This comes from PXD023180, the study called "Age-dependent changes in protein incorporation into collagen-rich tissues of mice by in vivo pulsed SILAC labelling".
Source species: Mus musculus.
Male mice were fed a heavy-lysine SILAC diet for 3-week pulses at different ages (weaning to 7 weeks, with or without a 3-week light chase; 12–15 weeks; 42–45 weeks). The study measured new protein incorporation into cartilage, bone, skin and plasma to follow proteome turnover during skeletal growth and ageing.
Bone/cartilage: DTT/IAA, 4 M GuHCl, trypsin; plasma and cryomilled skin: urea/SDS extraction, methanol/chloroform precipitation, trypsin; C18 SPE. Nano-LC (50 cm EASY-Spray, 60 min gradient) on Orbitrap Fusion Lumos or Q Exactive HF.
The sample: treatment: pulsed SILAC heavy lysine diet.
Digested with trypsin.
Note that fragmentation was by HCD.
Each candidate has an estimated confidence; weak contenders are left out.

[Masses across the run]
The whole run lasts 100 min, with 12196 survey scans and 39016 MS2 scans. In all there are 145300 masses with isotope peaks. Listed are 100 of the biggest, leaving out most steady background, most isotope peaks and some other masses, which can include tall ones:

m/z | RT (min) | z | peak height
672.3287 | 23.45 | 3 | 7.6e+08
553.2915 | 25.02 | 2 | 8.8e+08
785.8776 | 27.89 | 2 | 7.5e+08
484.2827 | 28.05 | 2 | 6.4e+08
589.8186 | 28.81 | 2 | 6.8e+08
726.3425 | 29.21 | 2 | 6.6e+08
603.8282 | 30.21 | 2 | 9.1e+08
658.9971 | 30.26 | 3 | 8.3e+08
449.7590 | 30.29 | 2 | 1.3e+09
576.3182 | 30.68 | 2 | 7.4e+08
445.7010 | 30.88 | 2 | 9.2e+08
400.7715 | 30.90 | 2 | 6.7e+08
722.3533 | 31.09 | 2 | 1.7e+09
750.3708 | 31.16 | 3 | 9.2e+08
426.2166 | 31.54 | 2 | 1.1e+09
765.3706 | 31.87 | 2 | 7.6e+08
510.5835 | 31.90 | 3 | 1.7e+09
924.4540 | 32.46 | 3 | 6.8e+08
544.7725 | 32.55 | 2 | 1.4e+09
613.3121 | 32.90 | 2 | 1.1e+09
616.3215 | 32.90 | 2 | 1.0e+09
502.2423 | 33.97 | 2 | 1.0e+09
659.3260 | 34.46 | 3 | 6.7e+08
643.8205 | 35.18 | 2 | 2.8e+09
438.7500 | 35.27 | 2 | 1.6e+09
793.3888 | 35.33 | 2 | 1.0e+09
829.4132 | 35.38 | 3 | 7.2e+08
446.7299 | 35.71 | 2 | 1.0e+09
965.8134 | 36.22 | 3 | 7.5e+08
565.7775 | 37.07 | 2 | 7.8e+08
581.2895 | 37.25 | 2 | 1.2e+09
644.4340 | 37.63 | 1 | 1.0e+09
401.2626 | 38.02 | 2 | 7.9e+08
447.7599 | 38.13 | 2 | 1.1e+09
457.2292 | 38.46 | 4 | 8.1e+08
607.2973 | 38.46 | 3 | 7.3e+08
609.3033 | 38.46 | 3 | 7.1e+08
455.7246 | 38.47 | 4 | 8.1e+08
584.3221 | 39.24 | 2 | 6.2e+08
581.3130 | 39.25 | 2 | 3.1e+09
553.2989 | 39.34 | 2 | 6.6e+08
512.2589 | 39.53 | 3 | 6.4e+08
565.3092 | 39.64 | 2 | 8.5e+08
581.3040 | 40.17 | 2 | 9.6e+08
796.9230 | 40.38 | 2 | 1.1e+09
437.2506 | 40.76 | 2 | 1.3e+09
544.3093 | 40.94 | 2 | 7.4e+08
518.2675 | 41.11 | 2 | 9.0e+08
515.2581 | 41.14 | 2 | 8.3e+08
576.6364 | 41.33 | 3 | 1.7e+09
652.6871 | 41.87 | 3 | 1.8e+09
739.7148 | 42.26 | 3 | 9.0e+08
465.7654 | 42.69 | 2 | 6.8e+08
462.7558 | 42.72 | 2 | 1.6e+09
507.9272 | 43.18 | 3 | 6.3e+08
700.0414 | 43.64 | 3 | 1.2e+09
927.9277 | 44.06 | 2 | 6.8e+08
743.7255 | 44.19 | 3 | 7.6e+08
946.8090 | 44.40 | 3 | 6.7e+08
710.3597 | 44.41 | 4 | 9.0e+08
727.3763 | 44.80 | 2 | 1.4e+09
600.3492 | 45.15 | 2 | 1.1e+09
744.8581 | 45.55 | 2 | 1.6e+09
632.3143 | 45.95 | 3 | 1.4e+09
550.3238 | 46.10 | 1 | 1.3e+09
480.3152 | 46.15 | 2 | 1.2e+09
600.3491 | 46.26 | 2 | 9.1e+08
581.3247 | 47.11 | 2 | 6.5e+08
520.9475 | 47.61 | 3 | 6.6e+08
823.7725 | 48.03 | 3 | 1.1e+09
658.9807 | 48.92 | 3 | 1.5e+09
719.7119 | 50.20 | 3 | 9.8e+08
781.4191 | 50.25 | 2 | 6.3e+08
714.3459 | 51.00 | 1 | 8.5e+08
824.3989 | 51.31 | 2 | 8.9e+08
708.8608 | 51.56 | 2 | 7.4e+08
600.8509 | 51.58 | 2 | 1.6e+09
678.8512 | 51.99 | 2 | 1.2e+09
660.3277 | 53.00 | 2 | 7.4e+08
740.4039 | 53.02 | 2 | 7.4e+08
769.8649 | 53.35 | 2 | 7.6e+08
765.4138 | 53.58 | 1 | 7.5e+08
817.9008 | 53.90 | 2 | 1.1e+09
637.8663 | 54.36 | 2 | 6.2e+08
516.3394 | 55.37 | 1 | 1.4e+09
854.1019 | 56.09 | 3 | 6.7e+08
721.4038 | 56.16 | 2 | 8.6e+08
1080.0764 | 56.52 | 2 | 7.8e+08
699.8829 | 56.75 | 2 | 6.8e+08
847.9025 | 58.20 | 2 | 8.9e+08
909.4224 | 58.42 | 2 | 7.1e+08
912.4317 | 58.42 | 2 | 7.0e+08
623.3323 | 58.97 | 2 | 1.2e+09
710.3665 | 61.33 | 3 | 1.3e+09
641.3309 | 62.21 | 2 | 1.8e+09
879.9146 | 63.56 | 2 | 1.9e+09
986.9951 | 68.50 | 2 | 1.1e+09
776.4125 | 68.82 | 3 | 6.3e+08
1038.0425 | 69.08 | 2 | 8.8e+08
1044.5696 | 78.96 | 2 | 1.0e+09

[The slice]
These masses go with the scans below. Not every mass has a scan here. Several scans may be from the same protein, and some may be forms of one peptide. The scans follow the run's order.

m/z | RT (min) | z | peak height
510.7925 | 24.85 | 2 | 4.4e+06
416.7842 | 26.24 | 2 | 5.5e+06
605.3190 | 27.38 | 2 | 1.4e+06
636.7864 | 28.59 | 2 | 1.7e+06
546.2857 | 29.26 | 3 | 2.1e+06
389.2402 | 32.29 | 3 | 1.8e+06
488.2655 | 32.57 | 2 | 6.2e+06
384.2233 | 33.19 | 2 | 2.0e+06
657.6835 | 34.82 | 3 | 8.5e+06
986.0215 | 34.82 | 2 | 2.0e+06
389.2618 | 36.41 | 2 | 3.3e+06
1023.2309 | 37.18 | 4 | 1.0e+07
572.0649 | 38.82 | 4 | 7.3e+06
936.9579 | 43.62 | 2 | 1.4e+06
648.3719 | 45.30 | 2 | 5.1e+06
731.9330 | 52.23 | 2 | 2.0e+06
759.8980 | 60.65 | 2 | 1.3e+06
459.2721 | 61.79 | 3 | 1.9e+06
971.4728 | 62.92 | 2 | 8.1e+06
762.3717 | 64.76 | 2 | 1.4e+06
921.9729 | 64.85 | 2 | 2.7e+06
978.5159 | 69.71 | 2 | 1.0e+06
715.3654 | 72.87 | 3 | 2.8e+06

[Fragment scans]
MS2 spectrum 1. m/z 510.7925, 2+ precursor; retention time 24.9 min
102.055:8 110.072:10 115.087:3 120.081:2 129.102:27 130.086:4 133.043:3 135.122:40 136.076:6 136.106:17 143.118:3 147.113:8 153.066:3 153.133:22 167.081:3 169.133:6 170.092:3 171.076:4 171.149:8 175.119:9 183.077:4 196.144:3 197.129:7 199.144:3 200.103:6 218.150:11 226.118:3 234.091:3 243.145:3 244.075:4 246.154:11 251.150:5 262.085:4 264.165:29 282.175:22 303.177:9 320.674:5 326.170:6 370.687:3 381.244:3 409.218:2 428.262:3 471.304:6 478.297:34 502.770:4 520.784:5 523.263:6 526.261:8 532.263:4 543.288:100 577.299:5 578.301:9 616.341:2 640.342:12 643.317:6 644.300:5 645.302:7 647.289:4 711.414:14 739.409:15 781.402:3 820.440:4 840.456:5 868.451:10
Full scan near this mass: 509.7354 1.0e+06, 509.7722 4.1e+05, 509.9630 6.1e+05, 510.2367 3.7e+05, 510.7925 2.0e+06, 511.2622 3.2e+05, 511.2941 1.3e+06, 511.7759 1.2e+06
Explained peaks: none
Shortlist: unassigned

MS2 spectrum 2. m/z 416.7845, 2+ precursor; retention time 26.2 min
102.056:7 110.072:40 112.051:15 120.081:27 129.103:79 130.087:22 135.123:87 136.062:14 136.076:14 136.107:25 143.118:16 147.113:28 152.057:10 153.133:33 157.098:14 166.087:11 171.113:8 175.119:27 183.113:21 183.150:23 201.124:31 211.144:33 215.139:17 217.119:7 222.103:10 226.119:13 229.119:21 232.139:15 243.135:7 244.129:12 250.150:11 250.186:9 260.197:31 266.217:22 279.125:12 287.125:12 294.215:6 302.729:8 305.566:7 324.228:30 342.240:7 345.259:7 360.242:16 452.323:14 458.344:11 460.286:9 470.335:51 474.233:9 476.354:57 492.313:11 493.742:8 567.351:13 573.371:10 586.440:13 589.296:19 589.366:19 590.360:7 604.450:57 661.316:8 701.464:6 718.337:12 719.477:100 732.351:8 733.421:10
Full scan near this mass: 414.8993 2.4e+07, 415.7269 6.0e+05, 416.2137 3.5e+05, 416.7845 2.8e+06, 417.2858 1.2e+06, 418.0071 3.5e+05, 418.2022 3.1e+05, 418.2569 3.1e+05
Explained peaks: none
Shortlist: no confident match

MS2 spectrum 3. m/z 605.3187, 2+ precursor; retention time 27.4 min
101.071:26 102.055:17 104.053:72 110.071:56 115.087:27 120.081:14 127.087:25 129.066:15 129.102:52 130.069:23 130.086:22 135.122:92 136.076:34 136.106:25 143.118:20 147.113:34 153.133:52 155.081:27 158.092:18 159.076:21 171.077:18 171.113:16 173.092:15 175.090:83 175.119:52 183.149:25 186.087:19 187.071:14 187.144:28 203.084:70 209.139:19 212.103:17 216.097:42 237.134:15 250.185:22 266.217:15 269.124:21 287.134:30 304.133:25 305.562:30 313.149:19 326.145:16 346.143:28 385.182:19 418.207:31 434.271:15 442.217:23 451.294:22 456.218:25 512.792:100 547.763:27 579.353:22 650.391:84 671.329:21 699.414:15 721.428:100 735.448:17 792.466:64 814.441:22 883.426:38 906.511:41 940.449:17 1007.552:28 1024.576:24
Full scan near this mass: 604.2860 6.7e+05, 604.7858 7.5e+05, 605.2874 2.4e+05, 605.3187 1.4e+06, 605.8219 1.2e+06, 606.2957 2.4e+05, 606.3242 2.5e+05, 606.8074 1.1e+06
Explained peaks:
153.133	y1
266.217	y2
451.294	y4
579.353	y5
650.391	y6
721.428	y7
792.466	y8
906.511	y9
1007.552	y10
203.084	b2
304.133	b3
135.122	y1-H2O
136.106	y1-NH3
434.271	y4-NH3
175.090	a2
269.124	ATN-H2O internal
287.134	ATN internal
385.182	AAQN internal
101.071	imm(Q)
104.053	imm(M)
Shortlist: {"MATNAAAQNAIK[Label:13C(6)]": "99%"}

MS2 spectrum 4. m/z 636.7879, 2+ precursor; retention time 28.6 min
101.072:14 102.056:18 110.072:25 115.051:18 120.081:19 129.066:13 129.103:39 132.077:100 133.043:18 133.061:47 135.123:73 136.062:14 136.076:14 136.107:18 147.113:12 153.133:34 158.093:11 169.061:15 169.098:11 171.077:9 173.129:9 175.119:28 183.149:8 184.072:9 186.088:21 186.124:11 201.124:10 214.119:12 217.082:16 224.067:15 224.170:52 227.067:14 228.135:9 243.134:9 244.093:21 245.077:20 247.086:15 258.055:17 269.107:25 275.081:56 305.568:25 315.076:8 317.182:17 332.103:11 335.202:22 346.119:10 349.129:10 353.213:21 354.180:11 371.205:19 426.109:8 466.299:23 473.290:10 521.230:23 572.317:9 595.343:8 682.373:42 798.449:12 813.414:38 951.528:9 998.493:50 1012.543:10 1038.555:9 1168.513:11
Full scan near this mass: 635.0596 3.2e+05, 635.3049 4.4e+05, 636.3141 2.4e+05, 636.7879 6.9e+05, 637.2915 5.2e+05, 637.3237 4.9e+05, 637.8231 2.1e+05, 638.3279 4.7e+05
Explained peaks:
153.133	y1
224.170	y2
353.213	y3
466.299	y4
595.343	y5
682.373	y6
813.414	y7
998.493	y9
275.081	b2
332.103	b3
135.123	y1-H2O
136.107	y1-NH3
335.202	y3-H2O
258.055	b2-NH3
315.076	b3-NH3
247.086	a2
346.119	C[Carbamidomethyl]GQ internal
101.072	imm(Q)
102.056	imm(E)
133.043	imm(C(cam))
Shortlist: {"NC[Carbamidomethyl]GQMSEIEAK[Label:13C(6)]": "99%"}

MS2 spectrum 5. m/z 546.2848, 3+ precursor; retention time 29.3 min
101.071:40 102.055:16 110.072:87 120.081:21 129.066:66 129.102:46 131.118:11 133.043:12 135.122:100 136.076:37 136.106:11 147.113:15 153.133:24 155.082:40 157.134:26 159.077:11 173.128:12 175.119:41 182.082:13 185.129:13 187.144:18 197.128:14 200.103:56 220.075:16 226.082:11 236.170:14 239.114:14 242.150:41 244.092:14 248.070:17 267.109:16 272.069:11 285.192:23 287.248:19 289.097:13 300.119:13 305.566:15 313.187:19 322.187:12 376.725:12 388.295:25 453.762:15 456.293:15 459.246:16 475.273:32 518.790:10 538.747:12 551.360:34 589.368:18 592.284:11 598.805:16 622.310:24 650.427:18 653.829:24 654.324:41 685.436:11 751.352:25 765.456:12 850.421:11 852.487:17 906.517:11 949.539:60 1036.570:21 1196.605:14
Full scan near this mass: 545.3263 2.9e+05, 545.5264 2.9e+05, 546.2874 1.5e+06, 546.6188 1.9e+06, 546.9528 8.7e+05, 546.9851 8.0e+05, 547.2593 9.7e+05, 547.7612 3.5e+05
Explained peaks:
153.133	y1
287.248	y2
388.295	y3
551.360	y4
650.427	y5
765.456	y6
852.487	y7
949.539	y8
475.273	y8^2
1036.570	y9
518.790	y9^2
1196.605	y10
598.805	y10^2
129.066	b2
200.103	b3
313.187	b4
135.122	y1-H2O
136.106	y1-NH3
653.829	y11-H2O^2
654.324	y11-NH3^2
101.071	a2
285.192	a4
242.150	GAL internal
300.119	PSD internal
133.043	imm(C(cam))
136.076	imm(Y)
Shortlist: {"AGALQC[Carbamidomethyl]SPSDVYTK[Label:13C(6)]K[Label:13C(6)]": "99%"}

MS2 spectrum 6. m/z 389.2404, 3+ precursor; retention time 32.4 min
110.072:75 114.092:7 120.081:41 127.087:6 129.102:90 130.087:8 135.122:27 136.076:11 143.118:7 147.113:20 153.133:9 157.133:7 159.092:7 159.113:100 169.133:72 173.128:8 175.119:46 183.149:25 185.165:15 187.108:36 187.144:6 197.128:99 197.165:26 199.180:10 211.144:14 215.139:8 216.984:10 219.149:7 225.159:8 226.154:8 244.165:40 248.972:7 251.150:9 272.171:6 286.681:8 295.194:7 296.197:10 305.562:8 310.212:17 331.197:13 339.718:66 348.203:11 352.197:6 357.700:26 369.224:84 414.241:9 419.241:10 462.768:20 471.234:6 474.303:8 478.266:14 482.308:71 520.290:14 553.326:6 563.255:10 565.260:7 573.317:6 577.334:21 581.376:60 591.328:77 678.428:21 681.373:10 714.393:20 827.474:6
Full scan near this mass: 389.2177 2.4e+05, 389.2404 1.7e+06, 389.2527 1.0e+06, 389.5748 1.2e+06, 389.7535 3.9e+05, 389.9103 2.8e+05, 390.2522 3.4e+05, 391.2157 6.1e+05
Explained peaks:
147.113	y1
244.165	y2
331.197	y3
478.266	y4
577.334	y5
714.393	y6
357.700	y6^2
827.474	y7
414.241	y7^2
462.768	y8^2
295.194	b5^2
129.102	y1-H2O
130.087	y1-NH3
226.154	y2-H2O
225.159	b2-NH3
286.681	b5-NH3^2
348.203	PLH internal
471.234	HVFS internal
681.373	PLHVFS internal
110.072	imm(H)
120.081	imm(F)
Shortlist: {"KIPLHVFSPK": "99%"}

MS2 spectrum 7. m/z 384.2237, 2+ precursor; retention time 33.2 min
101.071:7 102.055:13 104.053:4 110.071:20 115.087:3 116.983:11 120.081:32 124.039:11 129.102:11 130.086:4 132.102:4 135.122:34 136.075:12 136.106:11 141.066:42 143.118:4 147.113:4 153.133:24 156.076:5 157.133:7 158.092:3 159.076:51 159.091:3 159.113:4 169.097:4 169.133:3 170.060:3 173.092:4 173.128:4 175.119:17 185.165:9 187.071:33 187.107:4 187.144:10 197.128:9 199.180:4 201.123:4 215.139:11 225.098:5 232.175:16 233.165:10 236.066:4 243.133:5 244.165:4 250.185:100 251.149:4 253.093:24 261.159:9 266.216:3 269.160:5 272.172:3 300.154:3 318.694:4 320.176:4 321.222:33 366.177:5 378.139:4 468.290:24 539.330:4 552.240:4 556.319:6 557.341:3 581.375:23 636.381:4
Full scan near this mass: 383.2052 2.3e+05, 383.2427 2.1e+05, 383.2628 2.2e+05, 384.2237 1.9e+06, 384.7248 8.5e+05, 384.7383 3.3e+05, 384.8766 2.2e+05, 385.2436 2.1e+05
Explained peaks: none
Shortlist: no peptide assigned

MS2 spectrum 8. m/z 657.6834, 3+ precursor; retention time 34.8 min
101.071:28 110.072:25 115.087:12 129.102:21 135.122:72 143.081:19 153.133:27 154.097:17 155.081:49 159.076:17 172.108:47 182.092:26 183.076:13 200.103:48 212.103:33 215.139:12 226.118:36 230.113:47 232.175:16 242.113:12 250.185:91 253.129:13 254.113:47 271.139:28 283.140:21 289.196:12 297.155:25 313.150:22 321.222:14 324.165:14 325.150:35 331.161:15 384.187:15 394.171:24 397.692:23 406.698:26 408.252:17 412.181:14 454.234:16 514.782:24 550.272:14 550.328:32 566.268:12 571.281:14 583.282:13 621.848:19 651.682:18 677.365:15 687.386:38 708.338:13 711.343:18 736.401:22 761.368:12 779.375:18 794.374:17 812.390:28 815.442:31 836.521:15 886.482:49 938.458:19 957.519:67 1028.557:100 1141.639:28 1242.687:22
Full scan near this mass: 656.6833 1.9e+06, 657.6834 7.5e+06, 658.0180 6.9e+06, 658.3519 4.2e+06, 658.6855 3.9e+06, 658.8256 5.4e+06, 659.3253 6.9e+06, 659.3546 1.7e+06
Explained peaks:
153.133	y1
250.185	y2
321.222	y3
408.252	y4
550.328	y6
687.386	y7
815.442	y8
886.482	y9
957.519	y10
1028.557	y11
514.782	y11^2
1141.639	y12
1242.687	y13
621.848	y13^2
736.401	y15^2
200.103	b2
271.139	b3
135.122	y1-H2O
232.175	y2-H2O
677.365	y14-NH3^2
182.092	b2-H2O
183.076	b2-NH3
253.129	b3-H2O
254.113	b3-NH3
324.165	b4-H2O
325.150	b4-NH3
412.181	b5-NH3
583.282	b7-H2O
711.343	b8-H2O
812.390	b9-H2O
101.071	a1
172.108	a2
651.682	precursor-H2O^3
115.087	AA-CO internal
143.081	AA internal
159.076	AS internal
212.103	TQ-H2O internal
215.139	TI internal
230.113	TQ internal
313.150	TQT-H2O internal
331.161	TQT internal
110.072	imm(H)
Shortlist: {"QAAASATQTIAAAQHAASAPK[Label:13C(6)]": "99%"}

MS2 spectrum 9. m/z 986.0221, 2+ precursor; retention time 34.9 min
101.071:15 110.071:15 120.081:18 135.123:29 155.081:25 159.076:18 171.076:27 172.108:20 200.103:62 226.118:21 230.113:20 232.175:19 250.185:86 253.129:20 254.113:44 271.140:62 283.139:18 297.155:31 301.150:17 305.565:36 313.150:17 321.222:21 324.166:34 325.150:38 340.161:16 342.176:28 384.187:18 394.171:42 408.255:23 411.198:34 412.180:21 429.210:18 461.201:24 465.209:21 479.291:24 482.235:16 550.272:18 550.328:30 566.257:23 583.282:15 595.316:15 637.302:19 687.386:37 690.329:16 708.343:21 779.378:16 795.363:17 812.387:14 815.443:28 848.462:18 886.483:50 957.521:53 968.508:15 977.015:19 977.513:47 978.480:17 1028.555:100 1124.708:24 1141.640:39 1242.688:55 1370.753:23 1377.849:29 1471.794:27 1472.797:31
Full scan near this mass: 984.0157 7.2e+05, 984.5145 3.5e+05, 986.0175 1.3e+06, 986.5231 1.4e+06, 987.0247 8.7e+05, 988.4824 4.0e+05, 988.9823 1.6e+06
Same neutral mass as scan 8, at another charge and at about the same time. Recurring here: that scan's y6, y7, y8, y9, y10, y11, y12 and y13.
Explained peaks:
250.185	y2
321.222	y3
408.255	y4
479.291	y5
550.328	y6
687.386	y7
815.443	y8
886.483	y9
957.521	y10
1028.555	y11
1141.640	y12
1242.688	y13
1370.753	y14
1471.794	y15
200.103	b2
271.140	b3
342.176	b4
429.210	b5
135.123	y1-H2O
232.175	y2-H2O
253.129	b3-H2O
254.113	b3-NH3
324.166	b4-H2O
325.150	b4-NH3
411.198	b5-H2O
412.180	b5-NH3
482.235	b6-H2O
583.282	b7-H2O
812.387	b9-H2O
101.071	a1
172.108	a2
977.015	precursor-H2O^2
977.513	precursor-NH3^2
159.076	AS internal
230.113	TQ internal
283.139	ATQ-H2O internal
301.150	ATQ internal
110.071	imm(H)
1472.797	y15 isotope
Shortlist: {"QAAASATQTIAAAQHAASAPK[Label:13C(6)]": "99%"}

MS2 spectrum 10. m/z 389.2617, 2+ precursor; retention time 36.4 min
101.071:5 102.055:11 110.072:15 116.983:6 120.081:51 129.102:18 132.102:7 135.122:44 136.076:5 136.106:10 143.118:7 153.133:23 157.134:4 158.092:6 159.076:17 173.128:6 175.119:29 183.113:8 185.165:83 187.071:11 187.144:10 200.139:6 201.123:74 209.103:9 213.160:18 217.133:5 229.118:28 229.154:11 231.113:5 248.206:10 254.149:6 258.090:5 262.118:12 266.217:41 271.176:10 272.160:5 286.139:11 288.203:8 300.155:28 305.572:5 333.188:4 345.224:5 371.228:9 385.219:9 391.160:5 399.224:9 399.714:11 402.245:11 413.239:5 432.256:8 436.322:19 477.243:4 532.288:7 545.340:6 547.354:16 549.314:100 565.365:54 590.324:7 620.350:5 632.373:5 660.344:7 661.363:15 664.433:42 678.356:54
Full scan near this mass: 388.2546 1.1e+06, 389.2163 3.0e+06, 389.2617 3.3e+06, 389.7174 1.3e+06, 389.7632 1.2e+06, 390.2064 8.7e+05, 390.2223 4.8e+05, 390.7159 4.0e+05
Explained peaks:
153.133	y1
266.217	y2
436.322	y4
565.365	y5
664.433	y6
213.160	b2
399.224	b4
135.122	y1-H2O
136.106	y1-NH3
248.206	y2-H2O
547.354	y5-H2O
185.165	a2
371.228	a4
286.139	VEG internal
300.155	EGI internal
413.239	EGIL internal
102.055	imm(E)
Shortlist: {"IVEGILK[Label:13C(6)]": "99%"}

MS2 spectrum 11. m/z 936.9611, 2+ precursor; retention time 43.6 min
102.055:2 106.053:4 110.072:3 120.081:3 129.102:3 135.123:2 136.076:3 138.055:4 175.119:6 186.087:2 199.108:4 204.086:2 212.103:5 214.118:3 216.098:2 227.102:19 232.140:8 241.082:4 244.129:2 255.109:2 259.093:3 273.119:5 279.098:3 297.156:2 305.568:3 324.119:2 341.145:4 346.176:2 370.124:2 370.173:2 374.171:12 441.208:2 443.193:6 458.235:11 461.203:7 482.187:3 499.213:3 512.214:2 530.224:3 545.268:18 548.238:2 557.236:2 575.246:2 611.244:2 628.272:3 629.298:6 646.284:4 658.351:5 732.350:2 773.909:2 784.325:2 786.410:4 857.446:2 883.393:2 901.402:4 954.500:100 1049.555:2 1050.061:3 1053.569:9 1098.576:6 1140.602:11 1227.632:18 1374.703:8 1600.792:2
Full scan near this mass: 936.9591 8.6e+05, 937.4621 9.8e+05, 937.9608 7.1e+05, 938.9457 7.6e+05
Explained peaks:
175.119	y1
232.140	y2
458.235	y4
545.268	y5
658.351	y6
786.410	y7
857.446	y8
954.500	y9
1053.569	y10
1140.602	y11
1227.632	y12
1374.703	y13
1600.792	y15
273.119	b3
370.173	b4
499.213	b5
646.284	b6
441.208	y4-NH3
255.109	b3-H2O
482.187	b5-NH3
628.272	b6-H2O
901.402	b9-H2O
199.108	PE-CO internal
212.103	NP internal
227.102	PE internal
297.156	PAQ internal
341.145	NPE internal
374.171	PEF internal
461.203	PEFS internal
548.238	PEFSS internal
102.055	imm(E)
120.081	imm(F)
Shortlist: {"ASNPEFSSVPAQISPEGR": "99%"}

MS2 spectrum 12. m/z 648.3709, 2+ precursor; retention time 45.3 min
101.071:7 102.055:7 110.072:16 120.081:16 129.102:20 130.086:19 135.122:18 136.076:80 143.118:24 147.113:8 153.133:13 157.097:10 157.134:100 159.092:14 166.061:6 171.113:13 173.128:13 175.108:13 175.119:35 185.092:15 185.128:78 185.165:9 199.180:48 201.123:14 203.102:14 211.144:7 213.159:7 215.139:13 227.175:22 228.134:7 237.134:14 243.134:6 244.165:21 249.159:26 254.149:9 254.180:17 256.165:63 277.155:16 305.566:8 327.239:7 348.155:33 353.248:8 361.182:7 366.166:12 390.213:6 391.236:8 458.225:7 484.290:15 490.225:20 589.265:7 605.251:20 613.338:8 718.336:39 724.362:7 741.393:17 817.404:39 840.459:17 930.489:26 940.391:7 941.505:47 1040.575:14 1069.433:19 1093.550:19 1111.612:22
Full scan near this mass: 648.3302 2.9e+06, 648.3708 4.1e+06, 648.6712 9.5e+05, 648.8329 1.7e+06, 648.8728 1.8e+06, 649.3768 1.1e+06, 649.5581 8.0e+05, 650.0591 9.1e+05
Explained peaks:
153.133	y1
254.180	y2
353.248	y3
484.290	y4
613.338	y5
741.393	y6
840.459	y7
941.505	y8
1040.575	y9
1111.612	y10
185.128	b2
256.165	b3
135.122	y1-H2O
724.362	y6-NH3
157.134	a2
458.225	TVQE internal
101.071	imm(Q)
102.055	imm(E)
Shortlist: {"AIAVTVQEMVTK[Label:13C(6)]": "99%"}

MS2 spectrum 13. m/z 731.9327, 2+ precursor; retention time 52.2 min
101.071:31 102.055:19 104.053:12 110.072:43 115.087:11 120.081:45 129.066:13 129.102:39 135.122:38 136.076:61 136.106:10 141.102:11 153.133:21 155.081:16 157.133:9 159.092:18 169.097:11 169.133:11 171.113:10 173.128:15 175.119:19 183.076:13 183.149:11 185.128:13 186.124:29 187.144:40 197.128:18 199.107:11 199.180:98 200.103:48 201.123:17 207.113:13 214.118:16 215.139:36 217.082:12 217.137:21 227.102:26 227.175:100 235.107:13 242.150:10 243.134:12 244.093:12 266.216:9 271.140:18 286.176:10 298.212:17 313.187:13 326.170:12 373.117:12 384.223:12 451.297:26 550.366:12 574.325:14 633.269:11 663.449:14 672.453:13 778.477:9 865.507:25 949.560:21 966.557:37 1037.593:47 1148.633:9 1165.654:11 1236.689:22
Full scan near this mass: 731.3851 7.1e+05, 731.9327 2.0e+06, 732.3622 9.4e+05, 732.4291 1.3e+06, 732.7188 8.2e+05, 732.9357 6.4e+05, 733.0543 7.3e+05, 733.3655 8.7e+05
Explained peaks:
153.133	y1
266.216	y2
451.297	y4
550.366	y5
663.449	y6
778.477	y7
865.507	y8
966.557	y9
1037.593	y10
1165.654	y11
1236.689	y12
227.175	b2
298.212	b3
135.122	y1-H2O
136.106	y1-NH3
1148.633	y11-NH3
574.325	y11-H2O^2
199.180	a2
271.140	AQA internal
313.187	LAQ internal
384.223	LAQA internal
101.071	imm(Q)
Shortlist: {"ILAQATSDLVNAIK[Label:13C(6)]": "99%"}

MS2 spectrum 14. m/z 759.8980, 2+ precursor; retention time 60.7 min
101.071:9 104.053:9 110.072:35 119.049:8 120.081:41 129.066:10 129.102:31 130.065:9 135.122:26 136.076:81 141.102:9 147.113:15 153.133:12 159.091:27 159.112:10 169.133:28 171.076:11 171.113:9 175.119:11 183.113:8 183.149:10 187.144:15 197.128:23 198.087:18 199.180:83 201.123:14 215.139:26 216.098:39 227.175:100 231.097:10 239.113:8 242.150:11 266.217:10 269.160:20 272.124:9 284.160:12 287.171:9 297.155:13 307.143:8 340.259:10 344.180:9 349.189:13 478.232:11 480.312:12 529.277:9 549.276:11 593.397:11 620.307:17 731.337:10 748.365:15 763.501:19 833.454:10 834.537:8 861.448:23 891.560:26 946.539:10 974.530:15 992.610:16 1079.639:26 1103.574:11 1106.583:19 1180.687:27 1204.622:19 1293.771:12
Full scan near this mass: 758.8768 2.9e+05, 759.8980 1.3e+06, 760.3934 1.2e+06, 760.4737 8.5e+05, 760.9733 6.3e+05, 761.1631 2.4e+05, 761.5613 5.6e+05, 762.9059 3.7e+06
Explained peaks:
147.113	y1
349.189	y3
478.232	y4
620.307	y6
748.365	y7
861.448	y8
974.530	y9
1103.574	y10
1204.622	y11
129.066	b2
216.098	b3
129.102	y1-H2O
731.337	y7-NH3
198.087	b3-H2O
297.155	b4-H2O
101.071	a2
272.124	AAE internal
344.180	TEL internal
104.053	imm(M)
Shortlist: {"AGSVTELIQAAEAMK": "99%"}

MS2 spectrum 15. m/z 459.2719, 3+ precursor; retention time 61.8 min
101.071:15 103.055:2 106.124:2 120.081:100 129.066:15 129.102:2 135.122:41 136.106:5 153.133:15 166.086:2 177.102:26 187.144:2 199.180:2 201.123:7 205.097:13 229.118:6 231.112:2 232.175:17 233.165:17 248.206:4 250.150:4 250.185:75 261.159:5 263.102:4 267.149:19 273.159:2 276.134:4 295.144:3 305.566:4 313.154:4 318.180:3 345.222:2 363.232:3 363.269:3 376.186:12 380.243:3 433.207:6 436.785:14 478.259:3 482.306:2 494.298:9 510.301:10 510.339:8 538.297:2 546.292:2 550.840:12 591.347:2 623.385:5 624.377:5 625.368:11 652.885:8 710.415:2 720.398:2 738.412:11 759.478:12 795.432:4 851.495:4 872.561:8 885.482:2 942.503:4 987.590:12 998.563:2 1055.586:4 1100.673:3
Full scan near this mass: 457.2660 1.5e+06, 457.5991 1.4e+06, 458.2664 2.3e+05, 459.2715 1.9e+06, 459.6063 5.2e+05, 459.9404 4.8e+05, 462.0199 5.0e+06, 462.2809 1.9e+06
Explained peaks:
153.133	y1
250.185	y2
363.269	y3
510.339	y4
625.368	y5
759.478	y6
380.243	y6^2
872.561	y7
436.785	y7^2
987.590	y8
494.298	y8^2
1100.673	y9
550.840	y9^2
624.377	y10^2
652.885	y11^2
129.066	b2
276.134	b3
135.122	y1-H2O
136.106	y1-NH3
232.175	y2-H2O
101.071	a2
177.102	GF-CO internal
201.123	LD-CO internal
205.097	GF internal
229.118	LD internal
233.165	FL-CO internal
248.206	LK[Label:13C(6)] internal
250.150	K[Label:13C(6)]D internal
261.159	FL internal
263.102	DF internal
318.180	GFL internal
363.232	DLK[Label:13C(6)] internal
376.186	FLD internal
433.207	GFLD internal
478.259	DLK[Label:13C(6)]D internal
510.301	LK[Label:13C(6)]DF internal
120.081	imm(F)
Shortlist: {"AGFLDLK[Label:13C(6)]DFLPK[Label:13C(6)]": "99%"}

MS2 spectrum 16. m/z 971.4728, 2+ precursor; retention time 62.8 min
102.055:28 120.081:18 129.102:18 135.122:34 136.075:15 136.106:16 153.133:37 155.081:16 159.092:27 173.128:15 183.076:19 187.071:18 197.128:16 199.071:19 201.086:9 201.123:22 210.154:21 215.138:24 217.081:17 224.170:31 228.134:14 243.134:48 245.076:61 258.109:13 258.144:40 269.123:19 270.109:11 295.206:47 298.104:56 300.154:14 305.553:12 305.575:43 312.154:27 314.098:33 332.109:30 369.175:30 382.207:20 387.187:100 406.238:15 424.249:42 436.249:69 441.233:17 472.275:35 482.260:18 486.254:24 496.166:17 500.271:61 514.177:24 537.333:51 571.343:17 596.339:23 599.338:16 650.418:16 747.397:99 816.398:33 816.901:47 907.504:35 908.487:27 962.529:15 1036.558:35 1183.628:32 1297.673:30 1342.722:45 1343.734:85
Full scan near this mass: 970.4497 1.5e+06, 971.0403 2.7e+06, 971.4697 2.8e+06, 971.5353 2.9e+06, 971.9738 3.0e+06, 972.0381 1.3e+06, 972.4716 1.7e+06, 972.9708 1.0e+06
Explained peaks:
153.133	y1
224.170	y2
295.206	y3
424.249	y4
537.333	y5
650.418	y6
1036.558	y9
1183.628	y10
1297.673	y11
201.086	b2
135.122	y1-H2O
136.106	y1-NH3
406.238	y4-H2O
183.076	b2-H2O
298.104	b3-H2O
514.177	b5-H2O
102.055	a1
314.098	DES-H2O internal
332.109	DES internal
120.081	imm(F)
Shortlist: {"EADESLNFEEQILEAAK[Label:13C(6)]": "99%"}

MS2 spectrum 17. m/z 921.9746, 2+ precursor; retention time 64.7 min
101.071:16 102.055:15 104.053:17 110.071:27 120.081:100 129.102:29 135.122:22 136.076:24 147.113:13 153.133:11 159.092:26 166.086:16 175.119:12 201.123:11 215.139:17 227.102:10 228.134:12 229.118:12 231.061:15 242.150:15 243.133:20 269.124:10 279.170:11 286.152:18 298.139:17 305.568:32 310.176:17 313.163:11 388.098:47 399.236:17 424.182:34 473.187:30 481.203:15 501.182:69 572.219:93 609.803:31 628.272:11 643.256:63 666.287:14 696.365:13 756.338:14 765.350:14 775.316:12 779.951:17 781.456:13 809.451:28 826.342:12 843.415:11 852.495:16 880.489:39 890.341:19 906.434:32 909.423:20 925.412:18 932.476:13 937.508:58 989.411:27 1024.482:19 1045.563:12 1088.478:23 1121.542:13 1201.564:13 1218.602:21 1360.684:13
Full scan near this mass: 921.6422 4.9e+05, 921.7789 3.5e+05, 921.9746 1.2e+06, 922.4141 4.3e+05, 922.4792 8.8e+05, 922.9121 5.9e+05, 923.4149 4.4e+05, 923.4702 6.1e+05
Explained peaks:
166.086	y1
279.170	y2
906.434	y8
286.152	b2
399.236	b3
696.365	b6
809.451	b7
880.489	b8
937.508	b9
1360.684	b13
269.124	b2-NH3
102.055	a1
781.456	a7
852.495	a8
242.150	LAG internal
298.139	PEA internal
424.182	PPND internal
628.272	PPNDFG internal
120.081	imm(F)
Shortlist: {"ERIPEALAGPPNDFGLF": "99%"}

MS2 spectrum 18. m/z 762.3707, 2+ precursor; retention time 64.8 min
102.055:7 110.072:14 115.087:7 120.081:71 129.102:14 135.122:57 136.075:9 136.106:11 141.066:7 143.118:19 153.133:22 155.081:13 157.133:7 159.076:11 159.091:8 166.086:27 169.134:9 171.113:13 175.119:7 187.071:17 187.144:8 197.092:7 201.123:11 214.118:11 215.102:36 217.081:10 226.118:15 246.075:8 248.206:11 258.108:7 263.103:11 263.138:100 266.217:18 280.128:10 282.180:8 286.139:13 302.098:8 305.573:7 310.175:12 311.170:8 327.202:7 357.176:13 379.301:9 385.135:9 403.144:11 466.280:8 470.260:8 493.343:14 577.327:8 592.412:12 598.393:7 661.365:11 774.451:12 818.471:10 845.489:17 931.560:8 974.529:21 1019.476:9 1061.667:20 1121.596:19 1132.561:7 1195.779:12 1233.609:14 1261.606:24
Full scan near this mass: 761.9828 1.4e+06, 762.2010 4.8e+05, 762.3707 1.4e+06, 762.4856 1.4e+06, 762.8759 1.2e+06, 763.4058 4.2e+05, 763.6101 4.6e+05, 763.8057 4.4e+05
Explained peaks:
166.086	y1
263.138	y2
661.365	y5
774.451	y6
845.489	y7
974.529	y8
1121.596	y9
187.071	b2
302.098	b3
403.144	b4
1019.476	b9
1132.561	b10
1261.606	b11
385.135	b4-H2O
159.076	a2
1233.609	a11
102.055	imm(E)
120.081	imm(F)
Shortlist: {"ADDTFEALRIEPF": "99%"}

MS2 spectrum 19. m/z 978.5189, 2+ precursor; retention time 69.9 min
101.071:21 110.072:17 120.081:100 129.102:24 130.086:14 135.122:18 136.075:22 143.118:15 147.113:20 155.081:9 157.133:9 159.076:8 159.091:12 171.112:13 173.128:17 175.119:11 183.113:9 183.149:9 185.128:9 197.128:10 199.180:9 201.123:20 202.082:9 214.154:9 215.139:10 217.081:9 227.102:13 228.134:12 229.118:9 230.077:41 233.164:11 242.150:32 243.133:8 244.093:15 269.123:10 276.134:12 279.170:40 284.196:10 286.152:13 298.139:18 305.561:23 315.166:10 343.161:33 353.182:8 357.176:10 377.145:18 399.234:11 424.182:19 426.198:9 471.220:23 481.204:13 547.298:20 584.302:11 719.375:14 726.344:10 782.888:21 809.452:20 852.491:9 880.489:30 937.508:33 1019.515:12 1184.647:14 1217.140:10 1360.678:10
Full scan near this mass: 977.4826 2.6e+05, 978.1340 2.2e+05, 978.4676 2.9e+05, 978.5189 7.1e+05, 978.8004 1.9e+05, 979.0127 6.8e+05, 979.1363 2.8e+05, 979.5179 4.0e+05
Relative to scan 17, the neutral mass is about 113.09 Da heavier. Recurring here: scan 17's b2, b3, b7, b8, b9 and b13. Moved by the same mass: scan 17's y1 to 279.170 (y2 here), y8 to 1019.515 (y9 here).
Explained peaks:
279.170	y2
1019.515	y9
286.152	b2
399.234	b3
809.452	b7
880.489	b8
937.508	b9
1360.678	b13
782.888	b15^2
269.123	b2-NH3
852.491	a8
242.150	LAG internal
298.139	PEA internal
377.145	NDF internal
424.182	PPND internal
120.081	imm(F)
Shortlist: {"ERIPEALAGPPNDFGLFL": "85%", "something unlisted": "15%"}

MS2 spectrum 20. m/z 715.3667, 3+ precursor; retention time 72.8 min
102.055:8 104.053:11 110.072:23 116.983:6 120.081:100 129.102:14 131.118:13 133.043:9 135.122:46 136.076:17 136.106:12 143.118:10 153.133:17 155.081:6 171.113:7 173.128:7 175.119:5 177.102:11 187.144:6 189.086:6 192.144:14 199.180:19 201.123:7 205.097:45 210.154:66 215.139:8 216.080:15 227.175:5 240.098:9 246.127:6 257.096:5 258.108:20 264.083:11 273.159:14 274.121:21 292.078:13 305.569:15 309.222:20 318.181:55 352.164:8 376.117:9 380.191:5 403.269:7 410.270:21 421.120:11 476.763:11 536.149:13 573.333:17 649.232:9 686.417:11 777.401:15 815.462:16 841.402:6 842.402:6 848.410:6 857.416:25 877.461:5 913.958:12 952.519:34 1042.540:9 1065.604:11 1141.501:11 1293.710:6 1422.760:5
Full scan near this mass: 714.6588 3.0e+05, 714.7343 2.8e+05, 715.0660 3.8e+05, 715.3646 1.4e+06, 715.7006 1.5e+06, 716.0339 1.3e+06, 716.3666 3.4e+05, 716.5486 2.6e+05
Explained peaks:
153.133	y1
210.154	y2
309.222	y3
410.270	y4
573.333	y5
686.417	y6
815.462	y7
952.519	y8
476.763	y8^2
1065.604	y9
1293.710	y11
1422.760	y12
777.401	y13^2
857.416	y14^2
913.958	y15^2
205.097	b2
318.181	b3
135.122	y1-H2O
136.106	y1-NH3
192.144	y2-H2O
848.410	y14-H2O^2
177.102	a2
143.118	GI-CO internal
171.113	GI internal
173.128	TV-CO internal
199.180	II-CO internal
201.123	TV internal
227.175	II internal
246.127	IC[Carbamidomethyl]-CO internal
264.083	C[Carbamidomethyl]M-CO internal
274.121	IC[Carbamidomethyl] internal
292.078	C[Carbamidomethyl]M internal
376.117	MED internal
380.191	IHE internal
421.120	C[Carbamidomethyl]ME internal
536.149	C[Carbamidomethyl]MED internal
102.055	imm(E)
104.053	imm(M)
110.072	imm(H)
120.081	imm(F)
133.043	imm(C(cam))
136.076	imm(Y)
Shortlist: {"FGIIC[Carbamidomethyl]MEDLIHEIYTVGK[Label:13C(6)]": "99%"}

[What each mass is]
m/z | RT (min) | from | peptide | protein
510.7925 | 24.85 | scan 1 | unknown | -
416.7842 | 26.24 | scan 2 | unknown | -
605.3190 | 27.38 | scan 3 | MATNAAAQNAIK[Label:13C(6)] | Tln1
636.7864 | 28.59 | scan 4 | NC[Carbamidomethyl]GQMSEIEAK[Label:13C(6)] | Tln1
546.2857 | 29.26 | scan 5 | AGALQC[Carbamidomethyl]SPSDVYTK[Label:13C(6)]K[Label:13C(6)] | Tln1
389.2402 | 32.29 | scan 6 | KIPLHVFSPK | Pdlim5 (or a close relative)
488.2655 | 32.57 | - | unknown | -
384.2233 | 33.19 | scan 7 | unknown | -
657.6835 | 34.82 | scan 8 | QAAASATQTIAAAQHAASAPK[Label:13C(6)] | Tln1
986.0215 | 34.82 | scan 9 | QAAASATQTIAAAQHAASAPK[Label:13C(6)] | Tln1
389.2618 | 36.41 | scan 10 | IVEGILK[Label:13C(6)] | Elob
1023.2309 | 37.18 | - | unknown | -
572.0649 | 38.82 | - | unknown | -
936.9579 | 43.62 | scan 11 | ASNPEFSSVPAQISPEGR | Tln1
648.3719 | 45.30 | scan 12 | AIAVTVQEMVTK[Label:13C(6)] | Tln1
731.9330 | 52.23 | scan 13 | ILAQATSDLVNAIK[Label:13C(6)] | Tln1
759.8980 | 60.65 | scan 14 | AGSVTELIQAAEAMK | Tln1
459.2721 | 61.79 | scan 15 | AGFLDLK[Label:13C(6)]DFLPK[Label:13C(6)] | Tln1
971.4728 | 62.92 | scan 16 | EADESLNFEEQILEAAK[Label:13C(6)] | Tln1
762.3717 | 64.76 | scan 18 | ADDTFEALRIEPF | Elob
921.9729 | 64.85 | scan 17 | ERIPEALAGPPNDFGLF | Tln1
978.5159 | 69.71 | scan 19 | ERIPEALAGPPNDFGLFL | Tln1
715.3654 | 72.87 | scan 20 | FGIIC[Carbamidomethyl]MEDLIHEIYTVGK[Label:13C(6)] | Rpl7

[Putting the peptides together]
- Scans 3, 4, 5, 8, 9, 11, 12, 13, 14, 15, 16, 17 and 19: 12 peptides of Talin-1 (Tln1, P26039). These scans cover residues 34-51, 257-268, 285-295, 828-841, 899-910, 923-943, 1576-1593, 1863-1874, 1934-1948, 2277-2291 and 2334-2350 of its 2541 residues.
- Scans 10 and 18: 2 peptides of Elongin-B (Elob, P62869). These scans cover residues 30-36 and 81-93 of its 118 residues.